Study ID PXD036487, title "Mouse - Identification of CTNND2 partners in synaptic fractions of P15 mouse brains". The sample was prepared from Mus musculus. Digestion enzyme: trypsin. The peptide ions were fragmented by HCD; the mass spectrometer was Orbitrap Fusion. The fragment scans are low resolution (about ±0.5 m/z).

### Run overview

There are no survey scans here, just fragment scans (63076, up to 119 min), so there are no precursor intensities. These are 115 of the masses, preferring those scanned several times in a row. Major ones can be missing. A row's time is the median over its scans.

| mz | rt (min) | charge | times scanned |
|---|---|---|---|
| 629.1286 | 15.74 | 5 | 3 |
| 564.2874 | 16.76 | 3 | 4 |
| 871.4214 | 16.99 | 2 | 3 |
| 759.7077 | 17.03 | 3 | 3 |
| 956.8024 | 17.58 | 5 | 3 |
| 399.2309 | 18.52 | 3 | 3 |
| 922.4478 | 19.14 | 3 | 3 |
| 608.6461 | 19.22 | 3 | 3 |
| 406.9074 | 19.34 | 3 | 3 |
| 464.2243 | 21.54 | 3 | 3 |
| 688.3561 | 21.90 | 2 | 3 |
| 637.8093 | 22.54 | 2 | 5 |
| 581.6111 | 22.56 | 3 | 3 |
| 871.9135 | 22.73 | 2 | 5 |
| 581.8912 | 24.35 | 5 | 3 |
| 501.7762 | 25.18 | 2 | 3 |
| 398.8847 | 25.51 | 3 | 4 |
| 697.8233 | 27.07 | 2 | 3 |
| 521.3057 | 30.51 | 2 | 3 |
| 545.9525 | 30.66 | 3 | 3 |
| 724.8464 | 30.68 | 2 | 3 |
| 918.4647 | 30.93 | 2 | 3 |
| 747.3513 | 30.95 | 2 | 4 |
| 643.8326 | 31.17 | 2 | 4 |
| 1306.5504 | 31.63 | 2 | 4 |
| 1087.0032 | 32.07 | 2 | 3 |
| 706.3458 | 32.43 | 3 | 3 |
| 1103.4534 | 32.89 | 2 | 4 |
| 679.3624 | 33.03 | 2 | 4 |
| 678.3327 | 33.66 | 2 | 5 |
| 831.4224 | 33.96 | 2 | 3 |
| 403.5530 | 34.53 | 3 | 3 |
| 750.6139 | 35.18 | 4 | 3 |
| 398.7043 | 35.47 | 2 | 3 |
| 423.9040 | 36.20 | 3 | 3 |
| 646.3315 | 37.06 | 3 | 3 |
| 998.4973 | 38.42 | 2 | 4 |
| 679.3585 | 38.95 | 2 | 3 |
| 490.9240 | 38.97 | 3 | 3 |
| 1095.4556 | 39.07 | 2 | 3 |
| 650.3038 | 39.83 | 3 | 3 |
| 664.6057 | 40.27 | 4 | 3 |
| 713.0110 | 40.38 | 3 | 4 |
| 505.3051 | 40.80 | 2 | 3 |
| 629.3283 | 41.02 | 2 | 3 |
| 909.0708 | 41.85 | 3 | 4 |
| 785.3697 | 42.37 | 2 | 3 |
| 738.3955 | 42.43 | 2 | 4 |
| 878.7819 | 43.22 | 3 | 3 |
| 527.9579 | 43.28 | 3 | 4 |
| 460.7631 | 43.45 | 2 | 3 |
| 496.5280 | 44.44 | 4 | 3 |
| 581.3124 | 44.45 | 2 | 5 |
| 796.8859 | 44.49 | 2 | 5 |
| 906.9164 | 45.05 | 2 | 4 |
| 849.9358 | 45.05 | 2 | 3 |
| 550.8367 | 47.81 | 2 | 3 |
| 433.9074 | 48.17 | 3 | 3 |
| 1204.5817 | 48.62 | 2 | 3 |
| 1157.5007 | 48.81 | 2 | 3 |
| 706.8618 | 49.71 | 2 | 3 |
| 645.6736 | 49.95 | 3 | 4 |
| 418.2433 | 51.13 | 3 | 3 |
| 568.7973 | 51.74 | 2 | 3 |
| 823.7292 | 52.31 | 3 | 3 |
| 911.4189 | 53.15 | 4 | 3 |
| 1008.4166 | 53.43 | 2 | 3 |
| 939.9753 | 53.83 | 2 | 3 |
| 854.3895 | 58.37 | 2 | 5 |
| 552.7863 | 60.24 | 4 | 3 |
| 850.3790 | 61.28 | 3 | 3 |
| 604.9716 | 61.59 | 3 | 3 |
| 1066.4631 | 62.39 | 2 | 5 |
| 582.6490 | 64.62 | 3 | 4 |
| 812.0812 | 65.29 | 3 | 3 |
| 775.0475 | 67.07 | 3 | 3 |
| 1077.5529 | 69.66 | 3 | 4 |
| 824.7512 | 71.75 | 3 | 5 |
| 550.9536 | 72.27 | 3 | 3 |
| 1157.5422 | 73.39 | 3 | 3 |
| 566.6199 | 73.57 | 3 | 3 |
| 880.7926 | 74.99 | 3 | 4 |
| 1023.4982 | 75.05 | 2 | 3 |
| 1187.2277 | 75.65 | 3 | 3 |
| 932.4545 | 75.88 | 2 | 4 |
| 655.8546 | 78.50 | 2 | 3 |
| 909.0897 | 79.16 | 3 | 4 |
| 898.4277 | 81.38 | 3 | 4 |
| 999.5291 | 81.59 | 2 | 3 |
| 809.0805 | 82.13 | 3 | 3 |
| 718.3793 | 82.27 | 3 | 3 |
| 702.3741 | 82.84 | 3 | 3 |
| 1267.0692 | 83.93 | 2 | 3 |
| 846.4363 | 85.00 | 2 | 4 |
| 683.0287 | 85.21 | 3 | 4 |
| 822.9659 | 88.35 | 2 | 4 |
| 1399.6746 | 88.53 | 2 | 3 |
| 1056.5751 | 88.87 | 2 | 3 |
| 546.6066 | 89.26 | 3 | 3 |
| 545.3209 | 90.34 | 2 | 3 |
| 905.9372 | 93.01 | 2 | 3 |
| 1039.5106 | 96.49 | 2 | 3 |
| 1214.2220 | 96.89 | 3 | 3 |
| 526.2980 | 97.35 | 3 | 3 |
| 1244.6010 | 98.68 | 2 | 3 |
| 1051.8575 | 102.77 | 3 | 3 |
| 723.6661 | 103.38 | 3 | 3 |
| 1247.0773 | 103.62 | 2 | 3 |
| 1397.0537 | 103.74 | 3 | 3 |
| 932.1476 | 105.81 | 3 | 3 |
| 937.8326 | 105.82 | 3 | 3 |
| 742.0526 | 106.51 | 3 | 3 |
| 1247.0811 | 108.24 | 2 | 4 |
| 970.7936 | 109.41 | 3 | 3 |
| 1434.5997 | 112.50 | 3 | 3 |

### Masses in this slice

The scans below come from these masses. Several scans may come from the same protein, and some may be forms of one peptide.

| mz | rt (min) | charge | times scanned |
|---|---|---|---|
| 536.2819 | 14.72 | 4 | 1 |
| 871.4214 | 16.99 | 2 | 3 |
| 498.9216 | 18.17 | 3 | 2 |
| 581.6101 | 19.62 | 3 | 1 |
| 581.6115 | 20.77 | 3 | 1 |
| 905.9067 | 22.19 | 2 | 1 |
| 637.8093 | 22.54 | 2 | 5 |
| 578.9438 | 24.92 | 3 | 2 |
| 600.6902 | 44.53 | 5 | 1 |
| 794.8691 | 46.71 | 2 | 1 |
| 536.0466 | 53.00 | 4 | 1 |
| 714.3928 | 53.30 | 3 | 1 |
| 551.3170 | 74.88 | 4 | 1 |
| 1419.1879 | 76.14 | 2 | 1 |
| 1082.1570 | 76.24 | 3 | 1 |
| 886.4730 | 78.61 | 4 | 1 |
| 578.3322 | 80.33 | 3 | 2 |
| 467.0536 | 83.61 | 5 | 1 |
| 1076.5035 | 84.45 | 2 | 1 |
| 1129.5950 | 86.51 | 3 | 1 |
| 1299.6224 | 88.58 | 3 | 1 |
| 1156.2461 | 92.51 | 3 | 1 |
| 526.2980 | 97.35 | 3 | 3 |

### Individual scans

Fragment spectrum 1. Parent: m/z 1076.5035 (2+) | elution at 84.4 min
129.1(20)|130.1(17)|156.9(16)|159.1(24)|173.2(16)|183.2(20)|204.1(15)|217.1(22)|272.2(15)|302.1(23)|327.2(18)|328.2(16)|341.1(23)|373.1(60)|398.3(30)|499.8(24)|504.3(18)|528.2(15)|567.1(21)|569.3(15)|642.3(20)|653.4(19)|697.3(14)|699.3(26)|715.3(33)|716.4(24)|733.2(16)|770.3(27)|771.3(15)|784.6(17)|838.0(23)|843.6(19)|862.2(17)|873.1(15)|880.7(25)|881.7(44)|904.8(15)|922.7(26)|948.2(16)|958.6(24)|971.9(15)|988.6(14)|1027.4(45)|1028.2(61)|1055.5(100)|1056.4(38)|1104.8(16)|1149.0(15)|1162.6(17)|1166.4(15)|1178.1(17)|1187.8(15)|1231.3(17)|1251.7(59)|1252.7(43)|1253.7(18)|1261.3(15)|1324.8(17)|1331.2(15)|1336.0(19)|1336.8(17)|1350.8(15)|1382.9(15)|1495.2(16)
Sequence: [-17.0265]-QSGAAPFGAMPVPDQPPSASEK [0.90]
Protein: Catenin delta-2 (Ctnnd2, O35927)
Labelled peaks:
y(1)-H2O: 129.1
b(4): 327.2
b(5): 398.3
y(5)-NH3: 504.3
b(7): 642.3
y(7)-H2O: 697.3
b(8): 699.3
y(7): 715.3
b(9): 770.3
b(9) M+1: 771.3
y(8): 843.6
y(9): 958.6
y(10): 1055.5
y(10) M+1: 1056.4
y(12): 1251.7
y(12) M+1: 1252.7

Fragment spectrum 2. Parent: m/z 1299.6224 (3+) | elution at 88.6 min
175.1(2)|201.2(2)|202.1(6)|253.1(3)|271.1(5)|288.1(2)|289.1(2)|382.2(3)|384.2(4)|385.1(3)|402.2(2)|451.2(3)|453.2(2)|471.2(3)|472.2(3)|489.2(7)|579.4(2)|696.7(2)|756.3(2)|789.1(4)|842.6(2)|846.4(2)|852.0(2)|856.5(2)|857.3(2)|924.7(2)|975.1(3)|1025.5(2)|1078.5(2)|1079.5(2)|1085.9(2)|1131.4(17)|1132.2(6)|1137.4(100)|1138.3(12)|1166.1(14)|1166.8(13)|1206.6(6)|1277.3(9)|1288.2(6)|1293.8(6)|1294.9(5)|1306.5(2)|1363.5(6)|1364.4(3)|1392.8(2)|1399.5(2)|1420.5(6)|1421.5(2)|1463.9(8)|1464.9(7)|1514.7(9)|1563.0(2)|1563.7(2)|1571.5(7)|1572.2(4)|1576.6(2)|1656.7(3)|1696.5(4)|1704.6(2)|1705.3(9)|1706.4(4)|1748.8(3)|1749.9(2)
Sequence: NSSLSPGLNTSNGDGSETETTSAILASVKEQELQFER [0.99]
Protein: Catenin delta-2 (Ctnnd2, O35927)
Labelled peaks:
y(1): 175.1
b(2): 202.1
b(3)-H2O: 271.1
b(3): 289.1
b(4)-H2O: 384.2
b(4): 402.2
y(3): 451.2
b(5)-H2O: 471.2
b(5): 489.2
y(4): 579.4
y(13)^2+: 789.1
y(8): 1078.5
y(32)^3+: 1137.4
y(33)^3+: 1166.1
y(9): 1206.6
y(23)^2+: 1277.3
precursor-H2O^3+: 1293.8
y(25)^2+: 1363.5
y(11): 1392.8
y(26)^2+: 1420.5
y(28)^2+: 1514.7
y(29)^2+: 1571.5
y(31)^2+: 1656.7

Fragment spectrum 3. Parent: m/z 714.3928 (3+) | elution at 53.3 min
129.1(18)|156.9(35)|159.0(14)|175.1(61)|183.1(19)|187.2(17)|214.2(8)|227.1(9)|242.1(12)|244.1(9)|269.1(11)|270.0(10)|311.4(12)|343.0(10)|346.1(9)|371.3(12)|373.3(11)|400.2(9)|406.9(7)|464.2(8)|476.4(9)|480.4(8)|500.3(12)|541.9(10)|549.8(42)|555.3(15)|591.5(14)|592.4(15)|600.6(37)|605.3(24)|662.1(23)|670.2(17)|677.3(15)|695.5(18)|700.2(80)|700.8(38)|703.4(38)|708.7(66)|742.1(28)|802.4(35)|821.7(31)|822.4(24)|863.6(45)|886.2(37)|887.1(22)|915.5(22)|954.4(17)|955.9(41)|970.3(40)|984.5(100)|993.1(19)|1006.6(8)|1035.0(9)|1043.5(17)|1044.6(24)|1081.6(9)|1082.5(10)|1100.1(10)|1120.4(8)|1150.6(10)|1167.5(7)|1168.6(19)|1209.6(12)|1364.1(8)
Sequence: LTRELEAERQIVASQLER [0.99]
Protein: Catenin delta-2 (Ctnnd2, O35927)
Labelled peaks:
y(1): 175.1
a(2): 187.2
b(3): 371.3
b(12)^3+: 480.4
b(4): 500.3
b(9)^2+: 549.8
y(10)^2+: 600.6
b(10)-NH3^2+ or b(10)-H2O^2+: 605.3
b(11)^2+: 670.2
y(12)^2+: 700.2
y(6): 703.4
precursor-H2O^3+: 708.7
y(7): 802.4
y(14)^2+: 821.7
y(15)^2+: 886.2
y(8): 915.5
b(17)^2+: 984.5
y(9): 1043.5
b(10)-NH3: 1209.6

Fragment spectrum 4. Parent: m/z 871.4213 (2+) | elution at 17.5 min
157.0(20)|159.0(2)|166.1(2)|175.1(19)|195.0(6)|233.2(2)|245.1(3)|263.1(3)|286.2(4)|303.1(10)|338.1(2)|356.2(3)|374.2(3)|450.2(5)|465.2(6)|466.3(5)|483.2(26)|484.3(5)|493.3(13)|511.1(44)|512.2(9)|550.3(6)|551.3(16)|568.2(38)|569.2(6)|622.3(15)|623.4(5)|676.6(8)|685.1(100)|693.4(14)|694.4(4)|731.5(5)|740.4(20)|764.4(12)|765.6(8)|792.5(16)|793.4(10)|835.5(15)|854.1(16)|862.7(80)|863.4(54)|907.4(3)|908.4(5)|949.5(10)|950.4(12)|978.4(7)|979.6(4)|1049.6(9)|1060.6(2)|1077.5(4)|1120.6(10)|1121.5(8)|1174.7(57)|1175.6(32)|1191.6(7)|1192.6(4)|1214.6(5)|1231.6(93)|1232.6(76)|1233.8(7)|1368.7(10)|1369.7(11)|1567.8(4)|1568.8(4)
Sequence: TGSQHGPQNAAAATFQR [0.99]
Protein: Catenin delta-2 (Ctnnd2, O35927)
Labelled peaks:
y(1)-H2O: 157.0
b(2): 159.0
y(1): 175.1
y(2)-NH3: 286.2
y(2): 303.1
b(4)-H2O: 356.2
b(4): 374.2
y(3): 450.2
a(5): 483.2
b(5)-H2O: 493.3
b(5): 511.1
b(5) M+1: 512.2
b(6)-H2O: 550.3
y(4): 551.3
b(6): 568.2
b(6) M+1: 569.2
y(5): 622.3
y(5) M+1: 623.4
y(13)^2+: 685.1
y(6): 693.4
y(6) M+1: 694.4
y(7): 764.4
y(7) M+1: 765.6
y(15)^2+: 792.5
b(8): 793.4
y(8): 835.5
precursor-H2O^2+: 862.7
precursor-NH3^2+: 863.4
b(9): 907.4
y(9): 949.5
a(10): 950.4
b(10): 978.4
b(11): 1049.6
y(10)-NH3: 1060.6
y(10): 1077.5
b(12): 1120.6
b(12) M+1: 1121.5
y(11): 1174.7
y(11) M+1: 1175.6
b(13): 1191.6
b(13) M+1: 1192.6
y(12)-NH3: 1214.6
y(12): 1231.6
y(12) M+1: 1232.6
y(13): 1368.7
y(13) M+1: 1369.7
b(16): 1567.8
b(16) M+1: 1568.8

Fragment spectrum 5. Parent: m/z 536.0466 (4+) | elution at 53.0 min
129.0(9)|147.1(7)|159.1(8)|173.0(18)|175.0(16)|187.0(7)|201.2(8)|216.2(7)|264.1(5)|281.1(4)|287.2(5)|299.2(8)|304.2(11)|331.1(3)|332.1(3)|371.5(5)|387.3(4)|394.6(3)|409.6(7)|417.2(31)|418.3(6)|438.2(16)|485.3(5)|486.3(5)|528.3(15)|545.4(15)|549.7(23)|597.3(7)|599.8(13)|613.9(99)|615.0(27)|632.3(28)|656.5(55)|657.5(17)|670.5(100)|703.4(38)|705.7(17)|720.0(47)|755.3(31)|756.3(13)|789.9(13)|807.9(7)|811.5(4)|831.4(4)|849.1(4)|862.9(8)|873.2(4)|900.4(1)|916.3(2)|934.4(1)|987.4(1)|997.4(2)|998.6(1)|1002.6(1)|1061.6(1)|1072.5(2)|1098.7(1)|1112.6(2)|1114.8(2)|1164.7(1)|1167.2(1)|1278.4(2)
Same neutral mass as scan 3, at another charge and at about the same time. Recurring here: scan 3's b(9)^2+, b(11)^2+, y(1) and y(6).
Sequence: LTRELEAERQIVASQLER [0.99]
Protein: Catenin delta-2 (Ctnnd2, O35927)
Labelled peaks:
y(1): 175.0
y(2)-NH3: 287.2
y(2): 304.2
y(3): 417.2
y(3) M+1: 418.3
y(4)-NH3: 528.3
y(4): 545.4
b(9)^2+: 549.7
b(10)^2+: 613.9
y(5): 632.3
b(11)^2+: 670.5
y(6): 703.4
b(12)^2+: 720.0
b(13)^2+: 755.3
b(14)-H2O^2+: 789.9
b(15)^2+: 862.9
b(9): 1098.7

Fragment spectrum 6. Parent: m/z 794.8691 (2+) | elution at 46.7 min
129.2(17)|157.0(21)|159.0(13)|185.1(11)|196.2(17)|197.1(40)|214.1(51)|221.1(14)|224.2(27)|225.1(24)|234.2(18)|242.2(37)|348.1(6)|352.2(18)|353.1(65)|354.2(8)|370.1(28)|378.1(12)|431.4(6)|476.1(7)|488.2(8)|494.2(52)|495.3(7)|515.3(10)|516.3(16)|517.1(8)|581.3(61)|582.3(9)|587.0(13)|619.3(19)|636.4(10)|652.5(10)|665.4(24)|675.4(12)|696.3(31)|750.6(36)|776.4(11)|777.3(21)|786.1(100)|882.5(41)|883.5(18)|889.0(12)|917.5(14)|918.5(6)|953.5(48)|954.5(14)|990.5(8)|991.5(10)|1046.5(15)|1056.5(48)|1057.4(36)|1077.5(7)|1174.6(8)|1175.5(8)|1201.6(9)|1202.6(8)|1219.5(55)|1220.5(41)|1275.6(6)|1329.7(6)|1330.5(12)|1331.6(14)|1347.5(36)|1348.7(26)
Sequence: QLQYCASVDSPYSK [0.99]
Protein: Catenin delta-2 (Ctnnd2, O35927)
Labelled peaks:
y(1)-H2O: 129.2
a(2): 214.1
b(2)-H2O: 224.2
y(2): 234.2
b(2): 242.2
b(3)-H2O: 352.2
b(3)-NH3: 353.1
b(3)-NH3 M+1: 354.2
b(3): 370.1
y(4)-H2O: 476.1
y(4): 494.2
y(4) M+1: 495.3
b(4)-H2O: 515.3
b(4)-NH3: 516.3
y(5): 581.3
y(5) M+1: 582.3
b(5)-NH3: 619.3
b(5): 636.4
y(12)-H2O^2+: 665.4
y(6): 696.3
b(7)-H2O: 776.4
b(7)-NH3: 777.3
precursor-H2O^2+: 786.1
y(8): 882.5
y(8) M+1: 883.5
y(9): 953.5
y(9) M+1: 954.5
b(9)-H2O: 990.5
b(9)-NH3: 991.5
y(10): 1056.5
y(10) M+1: 1057.4
b(10)-H2O: 1077.5
b(11)-H2O: 1174.6
y(11): 1219.5
y(11) M+1: 1220.5
y(12)-H2O: 1329.7
y(12)-NH3: 1330.5
y(12): 1347.5
y(12) M+1: 1348.7

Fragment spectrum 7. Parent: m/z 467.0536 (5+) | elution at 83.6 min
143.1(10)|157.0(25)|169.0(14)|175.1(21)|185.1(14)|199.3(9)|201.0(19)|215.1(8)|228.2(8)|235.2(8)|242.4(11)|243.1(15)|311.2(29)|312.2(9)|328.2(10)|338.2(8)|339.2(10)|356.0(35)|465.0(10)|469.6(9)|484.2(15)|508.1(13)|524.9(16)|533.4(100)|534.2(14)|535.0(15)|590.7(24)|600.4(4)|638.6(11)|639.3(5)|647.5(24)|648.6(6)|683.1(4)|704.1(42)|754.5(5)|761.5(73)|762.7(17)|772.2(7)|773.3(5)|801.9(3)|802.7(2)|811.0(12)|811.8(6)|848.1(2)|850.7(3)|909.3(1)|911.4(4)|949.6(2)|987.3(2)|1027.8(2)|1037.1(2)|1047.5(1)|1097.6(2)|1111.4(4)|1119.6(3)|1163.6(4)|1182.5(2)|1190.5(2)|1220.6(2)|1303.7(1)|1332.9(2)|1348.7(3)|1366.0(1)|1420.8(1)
Sequence: QGGIQLLVDLLDHRMTEVHR picked at isotope +1 [0.99]
Protein: Catenin delta-2 (Ctnnd2, O35927)
Labelled peaks:
y(1)-H2O or y(2)^2+: 157.0
b(2)-NH3: 169.0
y(1): 175.1
a(3): 215.1
b(3): 243.1
a(4): 328.2
b(4)-H2O: 338.2
b(4)-NH3: 339.2
b(4): 356.0
y(7)^2+: 465.0
y(11)^3+: 469.6
b(5): 484.2
y(12)^3+: 508.1
y(8)^2+: 533.4
y(9)^2+: 590.7
y(10)-H2O^2+: 638.6
y(10)^2+: 647.5
y(11)^2+: 704.1
y(6)-H2O: 754.5
y(12)^2+: 761.5
y(6): 772.2
y(13)-H2O^2+: 801.9
y(13)^2+: 811.0
y(7)-NH3: 911.4
y(9)-NH3: 1163.6

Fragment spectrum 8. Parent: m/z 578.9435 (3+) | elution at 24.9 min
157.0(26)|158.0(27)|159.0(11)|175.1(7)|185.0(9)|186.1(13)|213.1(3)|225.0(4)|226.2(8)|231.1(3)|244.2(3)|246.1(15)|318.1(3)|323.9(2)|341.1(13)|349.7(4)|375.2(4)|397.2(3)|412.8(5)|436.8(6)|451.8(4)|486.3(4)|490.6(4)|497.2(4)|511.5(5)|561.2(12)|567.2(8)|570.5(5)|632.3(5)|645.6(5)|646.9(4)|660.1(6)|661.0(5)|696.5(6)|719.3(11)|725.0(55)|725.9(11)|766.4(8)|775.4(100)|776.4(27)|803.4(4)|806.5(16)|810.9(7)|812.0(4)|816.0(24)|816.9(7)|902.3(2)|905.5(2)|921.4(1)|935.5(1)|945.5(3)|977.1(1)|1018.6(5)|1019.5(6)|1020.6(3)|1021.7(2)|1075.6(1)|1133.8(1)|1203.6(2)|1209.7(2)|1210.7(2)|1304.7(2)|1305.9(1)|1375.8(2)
Sequence: NATGCLRNVSSAGEEAR [0.99]
Protein: Catenin delta-2 (Ctnnd2, O35927)
Labelled peaks:
y(1)-H2O: 157.0
a(2) or y(1)-NH3: 158.0
y(1): 175.1
b(2): 186.1
y(2): 246.1
y(3): 375.2
y(4)-H2O: 486.3
y(5): 561.2
y(6): 632.3
y(13)^2+: 696.5
y(7): 719.3
y(14)^2+: 725.0
y(15)-H2O^2+: 766.4
y(15)^2+: 775.4
y(8): 806.5
y(16)^2+: 810.9
y(9): 905.5
y(10): 1019.5
y(10) M+1: 1020.6

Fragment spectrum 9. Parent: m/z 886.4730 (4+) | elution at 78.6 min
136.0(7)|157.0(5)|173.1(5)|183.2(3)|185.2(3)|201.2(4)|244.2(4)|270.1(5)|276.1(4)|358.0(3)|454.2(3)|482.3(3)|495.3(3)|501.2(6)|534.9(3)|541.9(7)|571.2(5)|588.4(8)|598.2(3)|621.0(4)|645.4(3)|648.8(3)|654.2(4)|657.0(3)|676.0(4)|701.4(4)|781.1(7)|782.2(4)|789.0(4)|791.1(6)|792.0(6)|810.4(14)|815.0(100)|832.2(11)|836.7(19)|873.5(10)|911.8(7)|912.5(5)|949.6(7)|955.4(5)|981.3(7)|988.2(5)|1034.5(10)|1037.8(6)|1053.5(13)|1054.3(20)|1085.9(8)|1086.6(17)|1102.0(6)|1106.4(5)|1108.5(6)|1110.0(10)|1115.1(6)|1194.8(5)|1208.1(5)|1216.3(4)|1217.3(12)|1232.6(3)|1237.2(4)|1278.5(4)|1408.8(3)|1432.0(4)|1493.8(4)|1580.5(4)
Sequence: VTSPPTVQSTISSSPIHQLSSTIGTYATLSPTKR [0.99]
Protein: Catenin delta-2 (Ctnnd2, O35927)
Labelled peaks:
immonium Y: 136.0
y(1)-H2O: 157.0
a(2): 173.1
b(2)-H2O: 183.2
b(2): 201.2
b(3)-H2O: 270.1
b(5): 482.3
y(4): 501.2
y(5)-NH3: 571.2
y(5): 588.4
y(6): 701.4
b(8): 810.4
y(8): 873.5
y(17)^2+: 912.5
y(19)^2+: 1037.8
y(30)^3+: 1053.5
y(20)^2+: 1086.6
b(22)-NH3^2+ or b(22)-H2O^2+: 1110.0
y(13): 1408.8

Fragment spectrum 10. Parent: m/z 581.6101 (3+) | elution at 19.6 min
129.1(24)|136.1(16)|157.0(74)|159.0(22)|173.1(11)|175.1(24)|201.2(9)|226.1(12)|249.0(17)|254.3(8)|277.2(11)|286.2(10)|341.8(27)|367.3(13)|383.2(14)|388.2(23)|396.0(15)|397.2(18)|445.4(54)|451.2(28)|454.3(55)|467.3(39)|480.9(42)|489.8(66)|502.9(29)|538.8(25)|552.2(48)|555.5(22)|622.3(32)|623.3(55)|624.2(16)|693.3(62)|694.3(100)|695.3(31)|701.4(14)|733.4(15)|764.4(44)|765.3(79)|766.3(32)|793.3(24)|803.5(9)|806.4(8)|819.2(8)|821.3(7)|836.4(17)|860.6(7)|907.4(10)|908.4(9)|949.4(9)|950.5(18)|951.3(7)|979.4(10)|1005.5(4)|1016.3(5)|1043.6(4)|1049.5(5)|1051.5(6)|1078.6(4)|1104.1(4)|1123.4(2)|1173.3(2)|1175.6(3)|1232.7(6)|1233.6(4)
Relative to scan 4, the neutral mass is about 0.98 Da heavier. Recurring here: scan 4's b(2), b(8), b(9), b(11) and y(1).
Sequence: TGSQHGPQNAAAATFQ[+0.9840]R [0.95]
Protein: Catenin delta-2 (Ctnnd2, O35927)
Labelled peaks:
b(2): 159.0
y(1): 175.1
y(3)^2+: 226.1
y(2)-H2O: 286.2
y(7)^2+: 383.2
b(8)-H2O^2+: 388.2
b(8)^2+: 397.2
b(9)-H2O^2+: 445.4
y(3): 451.2
b(9)^2+: 454.3
b(10)-H2O^2+: 480.9
b(10)^2+: 489.8
y(4): 552.2
y(5): 623.3
y(5) M+1: 624.2
y(6): 694.3
y(6) M+1: 695.3
y(7): 765.3
y(7) M+1: 766.3
b(8): 793.3
y(16)^2+: 821.3
y(8): 836.4
b(9): 907.4
y(9): 950.5
y(9) M+1: 951.3
b(11): 1049.5
y(10): 1078.6
y(11): 1175.6
y(12): 1232.7
y(12) M+1: 1233.6

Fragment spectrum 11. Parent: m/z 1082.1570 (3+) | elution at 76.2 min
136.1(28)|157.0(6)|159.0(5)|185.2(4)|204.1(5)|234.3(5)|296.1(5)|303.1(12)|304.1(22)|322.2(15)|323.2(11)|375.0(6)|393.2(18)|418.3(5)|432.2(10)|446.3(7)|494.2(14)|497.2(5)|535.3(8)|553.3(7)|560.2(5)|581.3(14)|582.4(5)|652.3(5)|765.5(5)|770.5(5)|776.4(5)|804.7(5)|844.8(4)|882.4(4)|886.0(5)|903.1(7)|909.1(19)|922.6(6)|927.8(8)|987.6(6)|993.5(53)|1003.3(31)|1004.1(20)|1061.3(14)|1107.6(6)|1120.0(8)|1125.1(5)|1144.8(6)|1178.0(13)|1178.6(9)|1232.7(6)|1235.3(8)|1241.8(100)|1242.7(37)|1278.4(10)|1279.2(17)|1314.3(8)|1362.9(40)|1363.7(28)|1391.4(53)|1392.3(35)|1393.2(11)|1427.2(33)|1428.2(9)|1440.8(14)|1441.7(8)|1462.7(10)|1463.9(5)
Sequence: ASYAAGPASNYADPYRQLQ[+0.9840]YCASVDSPYSK [0.45] / ASYAAGPASNYADPYRQ[+0.9840]LQYCASVDSPYSK [0.35]
Too few site-determining ions to place the modification firmly.
Protein: Catenin delta-2 (Ctnnd2, O35927)
Labelled peaks (first sequence):
immonium Y: 136.1
b(2): 159.0
y(2): 234.3
b(3)-H2O: 304.1
b(3): 322.2
b(4)-H2O: 375.0
b(4): 393.2
b(5)-H2O: 446.3
y(4): 494.2
y(5): 581.3
y(5) M+1: 582.4
b(9): 776.4
y(8): 882.4
y(24)^3+: 909.1
y(25)^3+: 927.8
y(17)^2+: 1003.3
y(18)^2+: 1061.3
y(20)^2+: 1178.0
y(21)^2+: 1235.3
y(22)^2+: 1278.4
y(23)^2+: 1314.3
y(24)^2+: 1362.9
y(25)^2+: 1391.4

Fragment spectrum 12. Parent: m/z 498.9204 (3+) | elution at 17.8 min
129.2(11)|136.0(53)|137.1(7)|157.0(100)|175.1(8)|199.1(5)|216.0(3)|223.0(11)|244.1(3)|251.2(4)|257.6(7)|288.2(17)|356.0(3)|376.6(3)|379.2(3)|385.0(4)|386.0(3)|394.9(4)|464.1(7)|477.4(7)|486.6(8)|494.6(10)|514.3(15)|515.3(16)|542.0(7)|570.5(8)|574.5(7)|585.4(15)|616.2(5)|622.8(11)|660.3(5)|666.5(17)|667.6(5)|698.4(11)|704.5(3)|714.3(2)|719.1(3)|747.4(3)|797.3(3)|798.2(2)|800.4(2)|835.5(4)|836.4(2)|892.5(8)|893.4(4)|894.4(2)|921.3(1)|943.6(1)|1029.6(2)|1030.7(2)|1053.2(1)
Sequence: YSSQHGHLAPELR [0.99]
Protein: Catenin delta-2 (Ctnnd2, O35927)
Labelled peaks:
immonium Y: 136.0
y(1): 175.1
a(2): 223.0
b(2): 251.2
y(4)^2+: 257.6
y(2): 288.2
y(4): 514.3
y(9)^2+: 515.3
y(10)-H2O^2+: 570.5
y(5): 585.4
y(11)^2+: 622.8
b(6): 660.3
y(12)^2+: 666.5
y(6): 698.4
b(7): 797.3
y(7): 835.5
y(7) M+1: 836.4
y(8): 892.5
y(9): 1029.6
y(9) M+1: 1030.7

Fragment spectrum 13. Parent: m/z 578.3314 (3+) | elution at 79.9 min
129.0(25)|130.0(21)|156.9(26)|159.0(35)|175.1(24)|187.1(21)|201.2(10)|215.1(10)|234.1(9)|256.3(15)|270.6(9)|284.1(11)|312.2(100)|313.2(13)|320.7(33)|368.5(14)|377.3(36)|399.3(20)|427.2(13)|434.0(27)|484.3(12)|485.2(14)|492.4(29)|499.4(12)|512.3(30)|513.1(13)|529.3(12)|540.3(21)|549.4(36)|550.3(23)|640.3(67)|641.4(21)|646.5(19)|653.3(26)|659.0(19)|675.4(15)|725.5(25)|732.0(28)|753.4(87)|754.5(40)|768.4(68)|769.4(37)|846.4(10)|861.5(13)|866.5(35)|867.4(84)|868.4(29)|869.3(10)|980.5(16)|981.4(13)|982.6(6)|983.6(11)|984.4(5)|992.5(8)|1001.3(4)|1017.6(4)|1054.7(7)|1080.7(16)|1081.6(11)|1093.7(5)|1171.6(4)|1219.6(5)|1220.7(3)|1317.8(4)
Sequence: RQGGIQLLVDLLDHR [0.99]
Protein: Catenin delta-2 (Ctnnd2, O35927)
Labelled peaks:
a(1): 129.0
y(1): 175.1
y(4)^2+: 270.6
y(2): 312.2
b(6)^2+: 320.7
b(7)^2+: 377.3
b(4): 399.3
y(3): 427.2
b(8)^2+ or y(7)^2+: 434.0
b(5): 512.3
b(5) M+1: 513.1
y(4): 540.3
b(6): 640.3
b(6) M+1: 641.4
y(5): 653.3
y(11)-H2O^2+: 659.0
b(7): 753.4
b(7) M+1: 754.5
y(6): 768.4
y(6) M+1: 769.4
b(8): 866.5
y(7): 867.4
y(7) M+1: 868.4
y(8): 980.5
b(10): 1080.7
b(10) M+1: 1081.6
y(9): 1093.7
y(11)-NH3: 1317.8

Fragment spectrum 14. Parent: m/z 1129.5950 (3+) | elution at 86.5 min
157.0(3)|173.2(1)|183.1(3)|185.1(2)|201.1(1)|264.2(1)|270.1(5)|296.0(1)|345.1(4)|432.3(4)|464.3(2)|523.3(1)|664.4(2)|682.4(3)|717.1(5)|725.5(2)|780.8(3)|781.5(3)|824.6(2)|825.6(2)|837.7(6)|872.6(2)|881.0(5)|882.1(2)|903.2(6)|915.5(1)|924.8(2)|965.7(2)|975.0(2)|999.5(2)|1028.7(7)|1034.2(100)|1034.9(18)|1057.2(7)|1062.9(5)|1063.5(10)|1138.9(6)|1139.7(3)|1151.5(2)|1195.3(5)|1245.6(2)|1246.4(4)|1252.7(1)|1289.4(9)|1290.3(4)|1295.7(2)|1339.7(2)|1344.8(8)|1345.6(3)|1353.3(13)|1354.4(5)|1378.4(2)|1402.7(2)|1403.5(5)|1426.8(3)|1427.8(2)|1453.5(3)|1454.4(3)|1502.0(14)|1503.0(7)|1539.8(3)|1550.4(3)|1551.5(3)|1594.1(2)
Compared with scan 9, the neutral mass is about 156.10 Da lighter. Moved by the same mass: scan 9's y(4) to 345.1 (y(3) here), y(5) to 432.3 (y(4) here), y(8) to 717.1 (y(7) here).
Sequence: VTSPPTVQSTISSSPIHQLSSTIGTYATLSPTK [0.99]
Protein: Catenin delta-2 (Ctnnd2, O35927)
Labelled peaks:
b(2)-H2O: 183.1
b(3)-H2O: 270.1
y(3): 345.1
y(4): 432.3
b(7)-H2O: 664.4
b(7): 682.4
y(7): 717.1
y(17)^2+: 903.2
y(30)^3+: 1034.2
y(31)^3+: 1062.9
y(11): 1151.5
y(25)^2+: 1289.4
y(13): 1339.7
y(26)^2+: 1353.3
y(14): 1426.8
y(14) M+1: 1427.8
y(28)^2+: 1453.5
y(29)^2+: 1502.0
y(15): 1539.8
y(30)^2+: 1550.4

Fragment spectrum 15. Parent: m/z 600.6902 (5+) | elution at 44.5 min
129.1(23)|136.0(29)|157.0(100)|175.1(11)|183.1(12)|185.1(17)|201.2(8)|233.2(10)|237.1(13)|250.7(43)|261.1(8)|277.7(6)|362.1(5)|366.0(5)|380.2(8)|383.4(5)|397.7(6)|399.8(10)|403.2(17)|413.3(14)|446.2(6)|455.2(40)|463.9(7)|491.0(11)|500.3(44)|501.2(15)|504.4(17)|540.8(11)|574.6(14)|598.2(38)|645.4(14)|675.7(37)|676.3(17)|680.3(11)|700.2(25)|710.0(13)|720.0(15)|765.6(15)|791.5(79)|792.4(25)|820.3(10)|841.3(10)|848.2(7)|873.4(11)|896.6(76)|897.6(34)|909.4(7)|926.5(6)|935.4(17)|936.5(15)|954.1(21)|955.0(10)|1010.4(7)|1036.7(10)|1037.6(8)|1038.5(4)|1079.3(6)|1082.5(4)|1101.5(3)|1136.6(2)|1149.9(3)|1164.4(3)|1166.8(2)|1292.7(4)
Sequence: ALQS[+79.9663]PEHHIDPIYEDRVYQKPPMR [0.65]
Protein: Catenin delta-2 (Ctnnd2, O35927), if the peptide is right
Labelled peaks:
immonium Y: 136.0
a(2) or y(1)-H2O: 157.0
y(1): 175.1
b(2): 185.1
y(4)^2+: 250.7
y(3): 403.2
b(8)^2+: 491.0
y(4): 500.3
y(4) M+1: 501.2
y(14)^3+: 598.2
y(10)^2+: 645.4
b(12)^2+ or y(11)^2+: 710.0
y(17)^3+: 720.0
y(18)^3+: 765.6
y(12)^2+ or b(13)^2+: 791.5
y(13)^2+: 848.2
y(14)^2+ or y(21)^3+: 896.6
y(15)^2+: 954.1
y(16)^2+: 1010.4
y(17)^2+: 1079.3

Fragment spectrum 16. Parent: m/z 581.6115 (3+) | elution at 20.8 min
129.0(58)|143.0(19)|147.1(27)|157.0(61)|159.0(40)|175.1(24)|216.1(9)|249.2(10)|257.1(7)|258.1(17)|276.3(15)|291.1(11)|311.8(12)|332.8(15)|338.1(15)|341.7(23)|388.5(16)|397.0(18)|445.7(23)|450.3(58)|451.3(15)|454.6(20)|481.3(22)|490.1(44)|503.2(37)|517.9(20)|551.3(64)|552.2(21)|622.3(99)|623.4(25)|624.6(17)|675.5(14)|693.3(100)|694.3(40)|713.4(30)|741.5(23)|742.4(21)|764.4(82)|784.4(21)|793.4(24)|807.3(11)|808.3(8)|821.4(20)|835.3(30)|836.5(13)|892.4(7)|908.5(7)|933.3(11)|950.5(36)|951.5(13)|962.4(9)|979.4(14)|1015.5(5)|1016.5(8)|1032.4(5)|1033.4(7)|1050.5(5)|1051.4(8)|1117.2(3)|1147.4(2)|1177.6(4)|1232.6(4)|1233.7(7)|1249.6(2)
The same precursor as scan 10. A modification may sit on another residue here, which would move the fragments between the two sites. Recurring here: scan 10's b(2), b(8)^2+, b(9)^2+, b(10)^2+, y(1), y(9), y(12) and y(16)^2+.
Sequence: TGSQHGPQN[+0.9840]AAAATFQR [0.98]
Protein: Catenin delta-2 (Ctnnd2, O35927)
Labelled peaks:
b(2): 159.0
y(1): 175.1
y(4)^2+: 276.3
y(5)^2+: 311.8
b(8)^2+: 397.0
b(9)-H2O^2+: 445.7
y(3): 450.3
y(3) M+1: 451.3
b(9)^2+: 454.6
b(10)-H2O^2+: 481.3
b(10)^2+: 490.1
y(4): 551.3
y(4) M+1: 552.2
y(5): 622.3
y(5) M+1: 623.4
y(6): 693.3
y(6) M+1: 694.3
y(7): 764.4
y(16)^2+: 821.4
y(8): 835.3
y(8) M+1: 836.5
b(9): 908.5
y(9): 950.5
y(9) M+1: 951.5
b(10)-NH3: 962.4
b(10): 979.4
b(11)-H2O: 1032.4
b(11)-NH3: 1033.4
b(11): 1050.5
y(12): 1232.6

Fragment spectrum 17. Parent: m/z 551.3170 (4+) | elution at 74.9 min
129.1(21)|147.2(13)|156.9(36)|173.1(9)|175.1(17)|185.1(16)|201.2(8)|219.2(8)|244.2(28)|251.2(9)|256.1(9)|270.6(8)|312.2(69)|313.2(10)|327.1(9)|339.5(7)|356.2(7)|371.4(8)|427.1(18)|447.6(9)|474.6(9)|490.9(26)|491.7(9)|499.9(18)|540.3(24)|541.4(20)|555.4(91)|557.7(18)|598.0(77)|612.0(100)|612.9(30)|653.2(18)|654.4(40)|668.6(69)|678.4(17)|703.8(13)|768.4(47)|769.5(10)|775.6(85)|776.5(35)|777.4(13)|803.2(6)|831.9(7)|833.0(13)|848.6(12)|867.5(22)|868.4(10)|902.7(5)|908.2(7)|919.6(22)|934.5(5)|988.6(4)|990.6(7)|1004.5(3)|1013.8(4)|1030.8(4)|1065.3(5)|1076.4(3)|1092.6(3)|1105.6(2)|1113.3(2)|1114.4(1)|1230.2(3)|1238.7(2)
Compared with scan 13, the neutral mass is about 469.27 Da heavier. Recurring here: that scan's y(1), y(2), y(3), y(4), y(4)^2+, y(5), y(6) and y(7). Shifted by that mass, divided by the ion's charge: that scan's b(6)^2+ to 555.4 (b(10)^2+ here).
Sequence: AEIRRQGGIQLLVDLLDHR [0.99]
Protein: Catenin delta-2 (Ctnnd2, O35927)
Labelled peaks:
y(2)^2+ or y(1)-H2O: 156.9
a(2): 173.1
y(1): 175.1
b(2): 201.2
y(4)^2+: 270.6
y(2): 312.2
y(3): 427.1
y(8)^2+: 490.9
b(9)^2+: 491.7
y(4): 540.3
b(10)^2+: 555.4
y(5): 653.2
b(12)^2+: 668.6
y(6): 768.4
y(6) M+1: 769.5
b(14)^2+: 775.6
b(15)^2+: 831.9
y(7): 867.5
b(10)-NH3: 1092.6

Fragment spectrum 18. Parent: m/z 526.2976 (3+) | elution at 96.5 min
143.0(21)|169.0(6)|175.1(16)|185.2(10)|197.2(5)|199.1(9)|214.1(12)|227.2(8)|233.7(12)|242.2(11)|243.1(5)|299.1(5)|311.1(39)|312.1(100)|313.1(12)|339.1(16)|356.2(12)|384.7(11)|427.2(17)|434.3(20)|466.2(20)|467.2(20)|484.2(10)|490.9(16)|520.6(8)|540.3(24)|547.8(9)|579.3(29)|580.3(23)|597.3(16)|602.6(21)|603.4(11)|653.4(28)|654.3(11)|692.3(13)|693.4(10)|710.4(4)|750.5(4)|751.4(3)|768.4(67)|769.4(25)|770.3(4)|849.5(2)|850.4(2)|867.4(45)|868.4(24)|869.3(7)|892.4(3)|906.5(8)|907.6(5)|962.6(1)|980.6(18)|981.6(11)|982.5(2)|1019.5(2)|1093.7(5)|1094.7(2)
Against scan 13, this peptide measures about 156.10 Da lighter. Shared peaks include scan 13's y(2), y(3), y(4), y(5), y(6), y(7), y(8) and y(9). Moved by the same mass, divided by the ion's charge: scan 13's b(5) to 356.2 (b(4) here), b(6) to 484.2 (b(5) here), b(7) to 597.3 (b(6) here), b(7)^2+ to 299.1 (b(6)^2+ here), b(8) to 710.4 (b(7) here).
Sequence: QGGIQLLVDLLDHR [0.99]
Protein: Catenin delta-2 (Ctnnd2, O35927)
Labelled peaks:
b(2)-NH3: 169.0
y(1): 175.1
y(3)^2+: 214.1
b(6)^2+: 299.1
y(2): 312.1
b(4)-NH3: 339.1
b(4): 356.2
y(6)^2+: 384.7
y(3): 427.2
y(7)^2+: 434.3
b(5)-H2O: 466.2
b(5): 484.2
y(8)^2+: 490.9
precursor-H2O^3+: 520.6
y(4): 540.3
b(6)-H2O: 579.3
b(6): 597.3
y(5): 653.4
y(5) M+1: 654.3
b(7): 710.4
y(6)-H2O: 750.5
y(6): 768.4
y(6) M+1: 769.4
y(7)-H2O: 849.5
y(7)-NH3: 850.4
y(7): 867.4
y(7) M+1: 868.4
b(9)-H2O: 906.5
b(9)-H2O M+1: 907.6
y(8): 980.6
y(8) M+1: 981.6
b(10)-H2O: 1019.5
y(9): 1093.7
y(9) M+1: 1094.7

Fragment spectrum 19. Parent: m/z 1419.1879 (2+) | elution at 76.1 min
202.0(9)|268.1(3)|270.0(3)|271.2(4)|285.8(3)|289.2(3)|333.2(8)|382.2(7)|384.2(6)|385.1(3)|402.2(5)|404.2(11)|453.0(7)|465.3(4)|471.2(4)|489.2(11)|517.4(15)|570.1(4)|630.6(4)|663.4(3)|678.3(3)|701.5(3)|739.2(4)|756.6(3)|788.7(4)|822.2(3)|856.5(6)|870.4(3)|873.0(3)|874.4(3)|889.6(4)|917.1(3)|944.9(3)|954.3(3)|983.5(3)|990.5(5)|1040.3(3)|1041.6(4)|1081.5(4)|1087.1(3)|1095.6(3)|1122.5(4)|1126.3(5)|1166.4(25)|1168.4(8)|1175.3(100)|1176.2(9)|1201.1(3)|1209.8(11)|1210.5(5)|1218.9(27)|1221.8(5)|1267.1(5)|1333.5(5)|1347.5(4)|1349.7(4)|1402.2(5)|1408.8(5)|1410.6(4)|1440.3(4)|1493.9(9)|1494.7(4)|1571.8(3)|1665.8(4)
Relative to scan 2, this peptide measures about 1059.48 Da lighter. Shared peaks include scan 2's b(2), b(3), b(4) and b(5). Shifted by that mass: scan 2's y(11) to 333.2 (y(3) here).
Sequence: NSSLSPGLNTSNGDGSETETTSAILASVK [0.99]
Protein: Catenin delta-2 (Ctnnd2, O35927)
Labelled peaks:
b(2): 202.0
b(3)-H2O: 271.2
b(3): 289.2
y(3): 333.2
b(4)-H2O: 384.2
b(4): 402.2
y(4): 404.2
b(5)-H2O: 471.2
b(5): 489.2
y(5): 517.4
y(7): 701.5
b(8)-NH3: 739.2
b(9): 870.4
y(9): 889.6
y(10): 990.5
y(24)-H2O^2+ or y(24)-NH3^2+: 1166.4
y(24)^2+: 1175.3
y(25)-H2O^2+: 1209.8
y(25)^2+: 1218.9
y(13): 1349.7
y(15): 1493.9
y(15) M+1: 1494.7
y(17): 1665.8

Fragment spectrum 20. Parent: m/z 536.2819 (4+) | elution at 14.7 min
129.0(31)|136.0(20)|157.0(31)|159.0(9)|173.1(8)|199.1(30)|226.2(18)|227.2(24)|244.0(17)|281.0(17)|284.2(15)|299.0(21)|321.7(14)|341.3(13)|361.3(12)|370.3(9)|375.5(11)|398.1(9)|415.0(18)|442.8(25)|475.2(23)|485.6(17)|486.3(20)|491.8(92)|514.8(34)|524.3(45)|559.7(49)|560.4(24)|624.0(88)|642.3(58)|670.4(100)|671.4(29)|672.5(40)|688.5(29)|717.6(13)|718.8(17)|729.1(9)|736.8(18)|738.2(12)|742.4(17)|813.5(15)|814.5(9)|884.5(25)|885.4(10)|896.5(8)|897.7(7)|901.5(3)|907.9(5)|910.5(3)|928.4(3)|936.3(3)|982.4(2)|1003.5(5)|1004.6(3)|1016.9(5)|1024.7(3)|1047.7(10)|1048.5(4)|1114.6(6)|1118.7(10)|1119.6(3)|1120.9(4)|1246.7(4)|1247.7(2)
Sequence: LQRGGSAPEGAAYAAPR[+14.0157]GSSPK [0.80]
Protein: Catenin delta-2 (Ctnnd2, O35927), if the peptide is right
Labelled peaks:
y(1)-H2O: 129.0
immonium Y: 136.0
y(2)-H2O: 226.2
y(2)-NH3: 227.2
y(2): 244.0
a(3): 370.3
b(3): 398.1
y(9)^2+: 442.8
y(5): 475.2
y(15)^3+: 491.8
y(10)^2+: 524.3
y(11)^2+: 559.7
y(13)^2+: 624.0
b(7): 670.4
b(7) M+1: 671.4
y(14)^2+: 688.5
y(15)^2+: 736.8
y(7): 742.4
y(8): 813.5
y(8) M+1: 814.5
y(9): 884.5
y(9) M+1: 885.4
b(9): 896.5
b(10)-NH3: 936.3
b(11): 1024.7
y(10): 1047.7
y(10) M+1: 1048.5
y(11): 1118.7
y(11) M+1: 1119.6
y(13): 1246.7
y(13) M+1: 1247.7

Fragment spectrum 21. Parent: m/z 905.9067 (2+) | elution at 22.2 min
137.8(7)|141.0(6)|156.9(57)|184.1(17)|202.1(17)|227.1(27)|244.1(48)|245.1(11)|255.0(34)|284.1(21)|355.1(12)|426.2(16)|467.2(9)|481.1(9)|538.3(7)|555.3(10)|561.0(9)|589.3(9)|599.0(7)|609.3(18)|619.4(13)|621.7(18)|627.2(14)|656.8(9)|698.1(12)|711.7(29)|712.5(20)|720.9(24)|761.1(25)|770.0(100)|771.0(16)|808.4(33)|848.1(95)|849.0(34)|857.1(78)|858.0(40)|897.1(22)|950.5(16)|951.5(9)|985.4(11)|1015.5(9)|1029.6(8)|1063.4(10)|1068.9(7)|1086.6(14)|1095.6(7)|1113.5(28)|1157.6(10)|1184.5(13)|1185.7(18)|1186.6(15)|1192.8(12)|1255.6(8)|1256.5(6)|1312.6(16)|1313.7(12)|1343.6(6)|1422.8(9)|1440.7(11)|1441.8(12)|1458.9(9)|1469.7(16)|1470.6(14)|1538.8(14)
Sequence: GGSAPEGAAYAAPRGSS[+79.9663]PK [0.90] / GGSAPEGAAYAAPRGS[+79.9663]SPK [0.05]
Too few site-determining ions to place the modification firmly.
Protein: Catenin delta-2 (Ctnnd2, O35927)
Labelled peaks (first sequence):
b(3)-H2O: 184.1
b(3): 202.1
y(2)-NH3: 227.1
y(2): 244.1
b(4)-H2O: 255.0
y(4)-NH3 or b(6)-H2O: 481.1
y(5): 555.3
b(8)-H2O: 609.3
y(12)-H2O^2+: 619.4
b(8): 627.2
y(13)^2+: 656.8
y(15)-H3PO4^2+: 720.9
y(15)^2+: 770.0
y(7): 808.4
precursor-H3PO4^2+: 857.1
precursor-H2O^2+: 897.1
y(9): 950.5
y(9) M+1: 951.5
b(12)-H2O: 985.4
y(10)-H3PO4: 1015.5
y(11)-H3PO4: 1086.6
y(10)-H2O: 1095.6
y(10): 1113.5
y(12)-H3PO4: 1157.6
y(11): 1184.5
y(12): 1255.6
y(13): 1312.6
y(14)-H3PO4: 1343.6
y(15)-H3PO4: 1440.7
y(14): 1441.8
b(17)-H3PO4: 1469.7
b(17)-H3PO4 M+1: 1470.6
y(15): 1538.8

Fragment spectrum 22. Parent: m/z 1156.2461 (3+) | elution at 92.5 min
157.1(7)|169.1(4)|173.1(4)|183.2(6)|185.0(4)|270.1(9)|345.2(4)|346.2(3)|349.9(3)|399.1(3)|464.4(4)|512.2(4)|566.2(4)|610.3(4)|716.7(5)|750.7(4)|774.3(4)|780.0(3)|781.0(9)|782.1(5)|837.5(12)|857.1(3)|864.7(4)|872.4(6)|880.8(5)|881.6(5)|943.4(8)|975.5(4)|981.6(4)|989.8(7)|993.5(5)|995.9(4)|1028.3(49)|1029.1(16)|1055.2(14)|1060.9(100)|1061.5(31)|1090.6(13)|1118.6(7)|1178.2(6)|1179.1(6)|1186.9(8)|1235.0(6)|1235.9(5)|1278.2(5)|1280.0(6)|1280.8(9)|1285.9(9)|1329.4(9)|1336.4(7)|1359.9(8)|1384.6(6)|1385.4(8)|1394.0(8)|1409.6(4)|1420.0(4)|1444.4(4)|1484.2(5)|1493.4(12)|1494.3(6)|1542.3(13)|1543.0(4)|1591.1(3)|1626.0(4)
Sequence: no confident match

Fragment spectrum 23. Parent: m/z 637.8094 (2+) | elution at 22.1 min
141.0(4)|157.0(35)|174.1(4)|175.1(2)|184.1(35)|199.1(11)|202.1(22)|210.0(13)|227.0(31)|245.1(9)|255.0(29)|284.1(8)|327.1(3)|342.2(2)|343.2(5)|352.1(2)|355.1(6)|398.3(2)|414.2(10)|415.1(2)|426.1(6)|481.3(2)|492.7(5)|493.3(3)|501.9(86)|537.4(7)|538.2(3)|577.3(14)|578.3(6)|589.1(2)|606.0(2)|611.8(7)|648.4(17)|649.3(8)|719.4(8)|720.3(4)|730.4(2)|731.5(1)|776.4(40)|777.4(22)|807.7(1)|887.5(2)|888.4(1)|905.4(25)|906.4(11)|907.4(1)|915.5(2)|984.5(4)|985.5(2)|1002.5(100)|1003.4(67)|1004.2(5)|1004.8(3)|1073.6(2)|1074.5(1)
Against scan 21, this peptide measures about 536.19 Da lighter. Shared peaks include scan 21's b(3). Moved by the same mass: that scan's y(9) to 414.2 (y(4) here), y(10) to 577.3 (y(5) here), y(11) to 648.4 (y(6) here), y(12) to 719.4 (y(7) here), y(13) to 776.4 (y(8) here).
Sequence: GGSAPEGAAYAAPR [0.99]
Protein: Catenin delta-2 (Ctnnd2, O35927)
Labelled peaks:
y(1)-H2O: 157.0
a(3): 174.1
y(1): 175.1
b(3)-H2O: 184.1
b(3): 202.1
a(4): 245.1
b(4)-H2O: 255.0
y(3): 343.2
b(5)-H2O: 352.1
y(4): 414.2
y(4) M+1: 415.1
y(10)-H2O^2+: 492.7
y(10)^2+: 501.9
y(11)^2+: 537.4
y(5): 577.3
y(5) M+1: 578.3
y(6): 648.4
y(6) M+1: 649.3
y(7): 719.4
y(7) M+1: 720.3
y(8): 776.4
y(8) M+1: 777.4
y(9)-H2O: 887.5
y(9): 905.4
y(9) M+1: 906.4
y(10)-H2O: 984.5
y(10): 1002.5

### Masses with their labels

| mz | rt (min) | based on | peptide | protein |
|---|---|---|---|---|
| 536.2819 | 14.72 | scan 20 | LQRGGSAPEGAAYAAPR[+14.0157]GSSPK (uncertain) | Ctnnd2, if the peptide is right |
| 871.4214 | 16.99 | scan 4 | TGSQHGPQNAAAATFQR | Ctnnd2 |
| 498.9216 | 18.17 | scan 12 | YSSQHGHLAPELR | Ctnnd2 |
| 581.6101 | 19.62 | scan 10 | TGSQHGPQNAAAATFQ[+0.9840]R | Ctnnd2 |
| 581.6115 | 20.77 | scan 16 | TGSQHGPQN[+0.9840]AAAATFQR | Ctnnd2 |
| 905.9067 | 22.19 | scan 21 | GGSAPEGAAYAAPRGSS[+79.9663]PK (site uncertain) | Ctnnd2 |
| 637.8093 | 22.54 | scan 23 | GGSAPEGAAYAAPR | Ctnnd2 |
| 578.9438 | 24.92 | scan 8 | NATGCLRNVSSAGEEAR | Ctnnd2 |
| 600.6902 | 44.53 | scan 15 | ALQS[+79.9663]PEHHIDPIYEDRVYQKPPMR (uncertain) | Ctnnd2, if the peptide is right |
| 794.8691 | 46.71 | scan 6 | QLQYCASVDSPYSK | Ctnnd2 |
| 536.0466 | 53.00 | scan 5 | LTRELEAERQIVASQLER | Ctnnd2 |
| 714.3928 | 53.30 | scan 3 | LTRELEAERQIVASQLER | Ctnnd2 |
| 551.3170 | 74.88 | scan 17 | AEIRRQGGIQLLVDLLDHR | Ctnnd2 |
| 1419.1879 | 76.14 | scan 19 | NSSLSPGLNTSNGDGSETETTSAILASVK | Ctnnd2 |
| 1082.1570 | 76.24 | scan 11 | ASYAAGPASNYADPYRQLQ[+0.9840]YCASVDSPYSK (site uncertain) | Ctnnd2 |
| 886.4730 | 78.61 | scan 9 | VTSPPTVQSTISSSPIHQLSSTIGTYATLSPTKR | Ctnnd2 |
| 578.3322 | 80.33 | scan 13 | RQGGIQLLVDLLDHR | Ctnnd2 |
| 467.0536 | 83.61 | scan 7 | QGGIQLLVDLLDHRMTEVHR picked at isotope +1 | Ctnnd2 |
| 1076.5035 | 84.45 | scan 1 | [-17.0265]-QSGAAPFGAMPVPDQPPSASEK | Ctnnd2 |
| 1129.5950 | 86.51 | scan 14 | VTSPPTVQSTISSSPIHQLSSTIGTYATLSPTK | Ctnnd2 |
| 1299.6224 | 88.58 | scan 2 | NSSLSPGLNTSNGDGSETETTSAILASVKEQELQFER | Ctnnd2 |
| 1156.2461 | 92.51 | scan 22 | not assigned | - |
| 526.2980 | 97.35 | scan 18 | QGGIQLLVDLLDHR | Ctnnd2 |

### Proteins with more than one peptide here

- Scans 1, 2, 3, 4, 5, 6, 7, 8, 9, 10, 11, 12, 13, 14, 16, 17, 18, 19, 21 and 23: 17 peptides of Catenin delta-2 (Ctnnd2, O35927). These scans cover residues 6-82, 280-298, 328-361, 396-408, 469-515, 583-607 and 711-727 of its 1247 residues. Scans 15 and 20 may belong here too.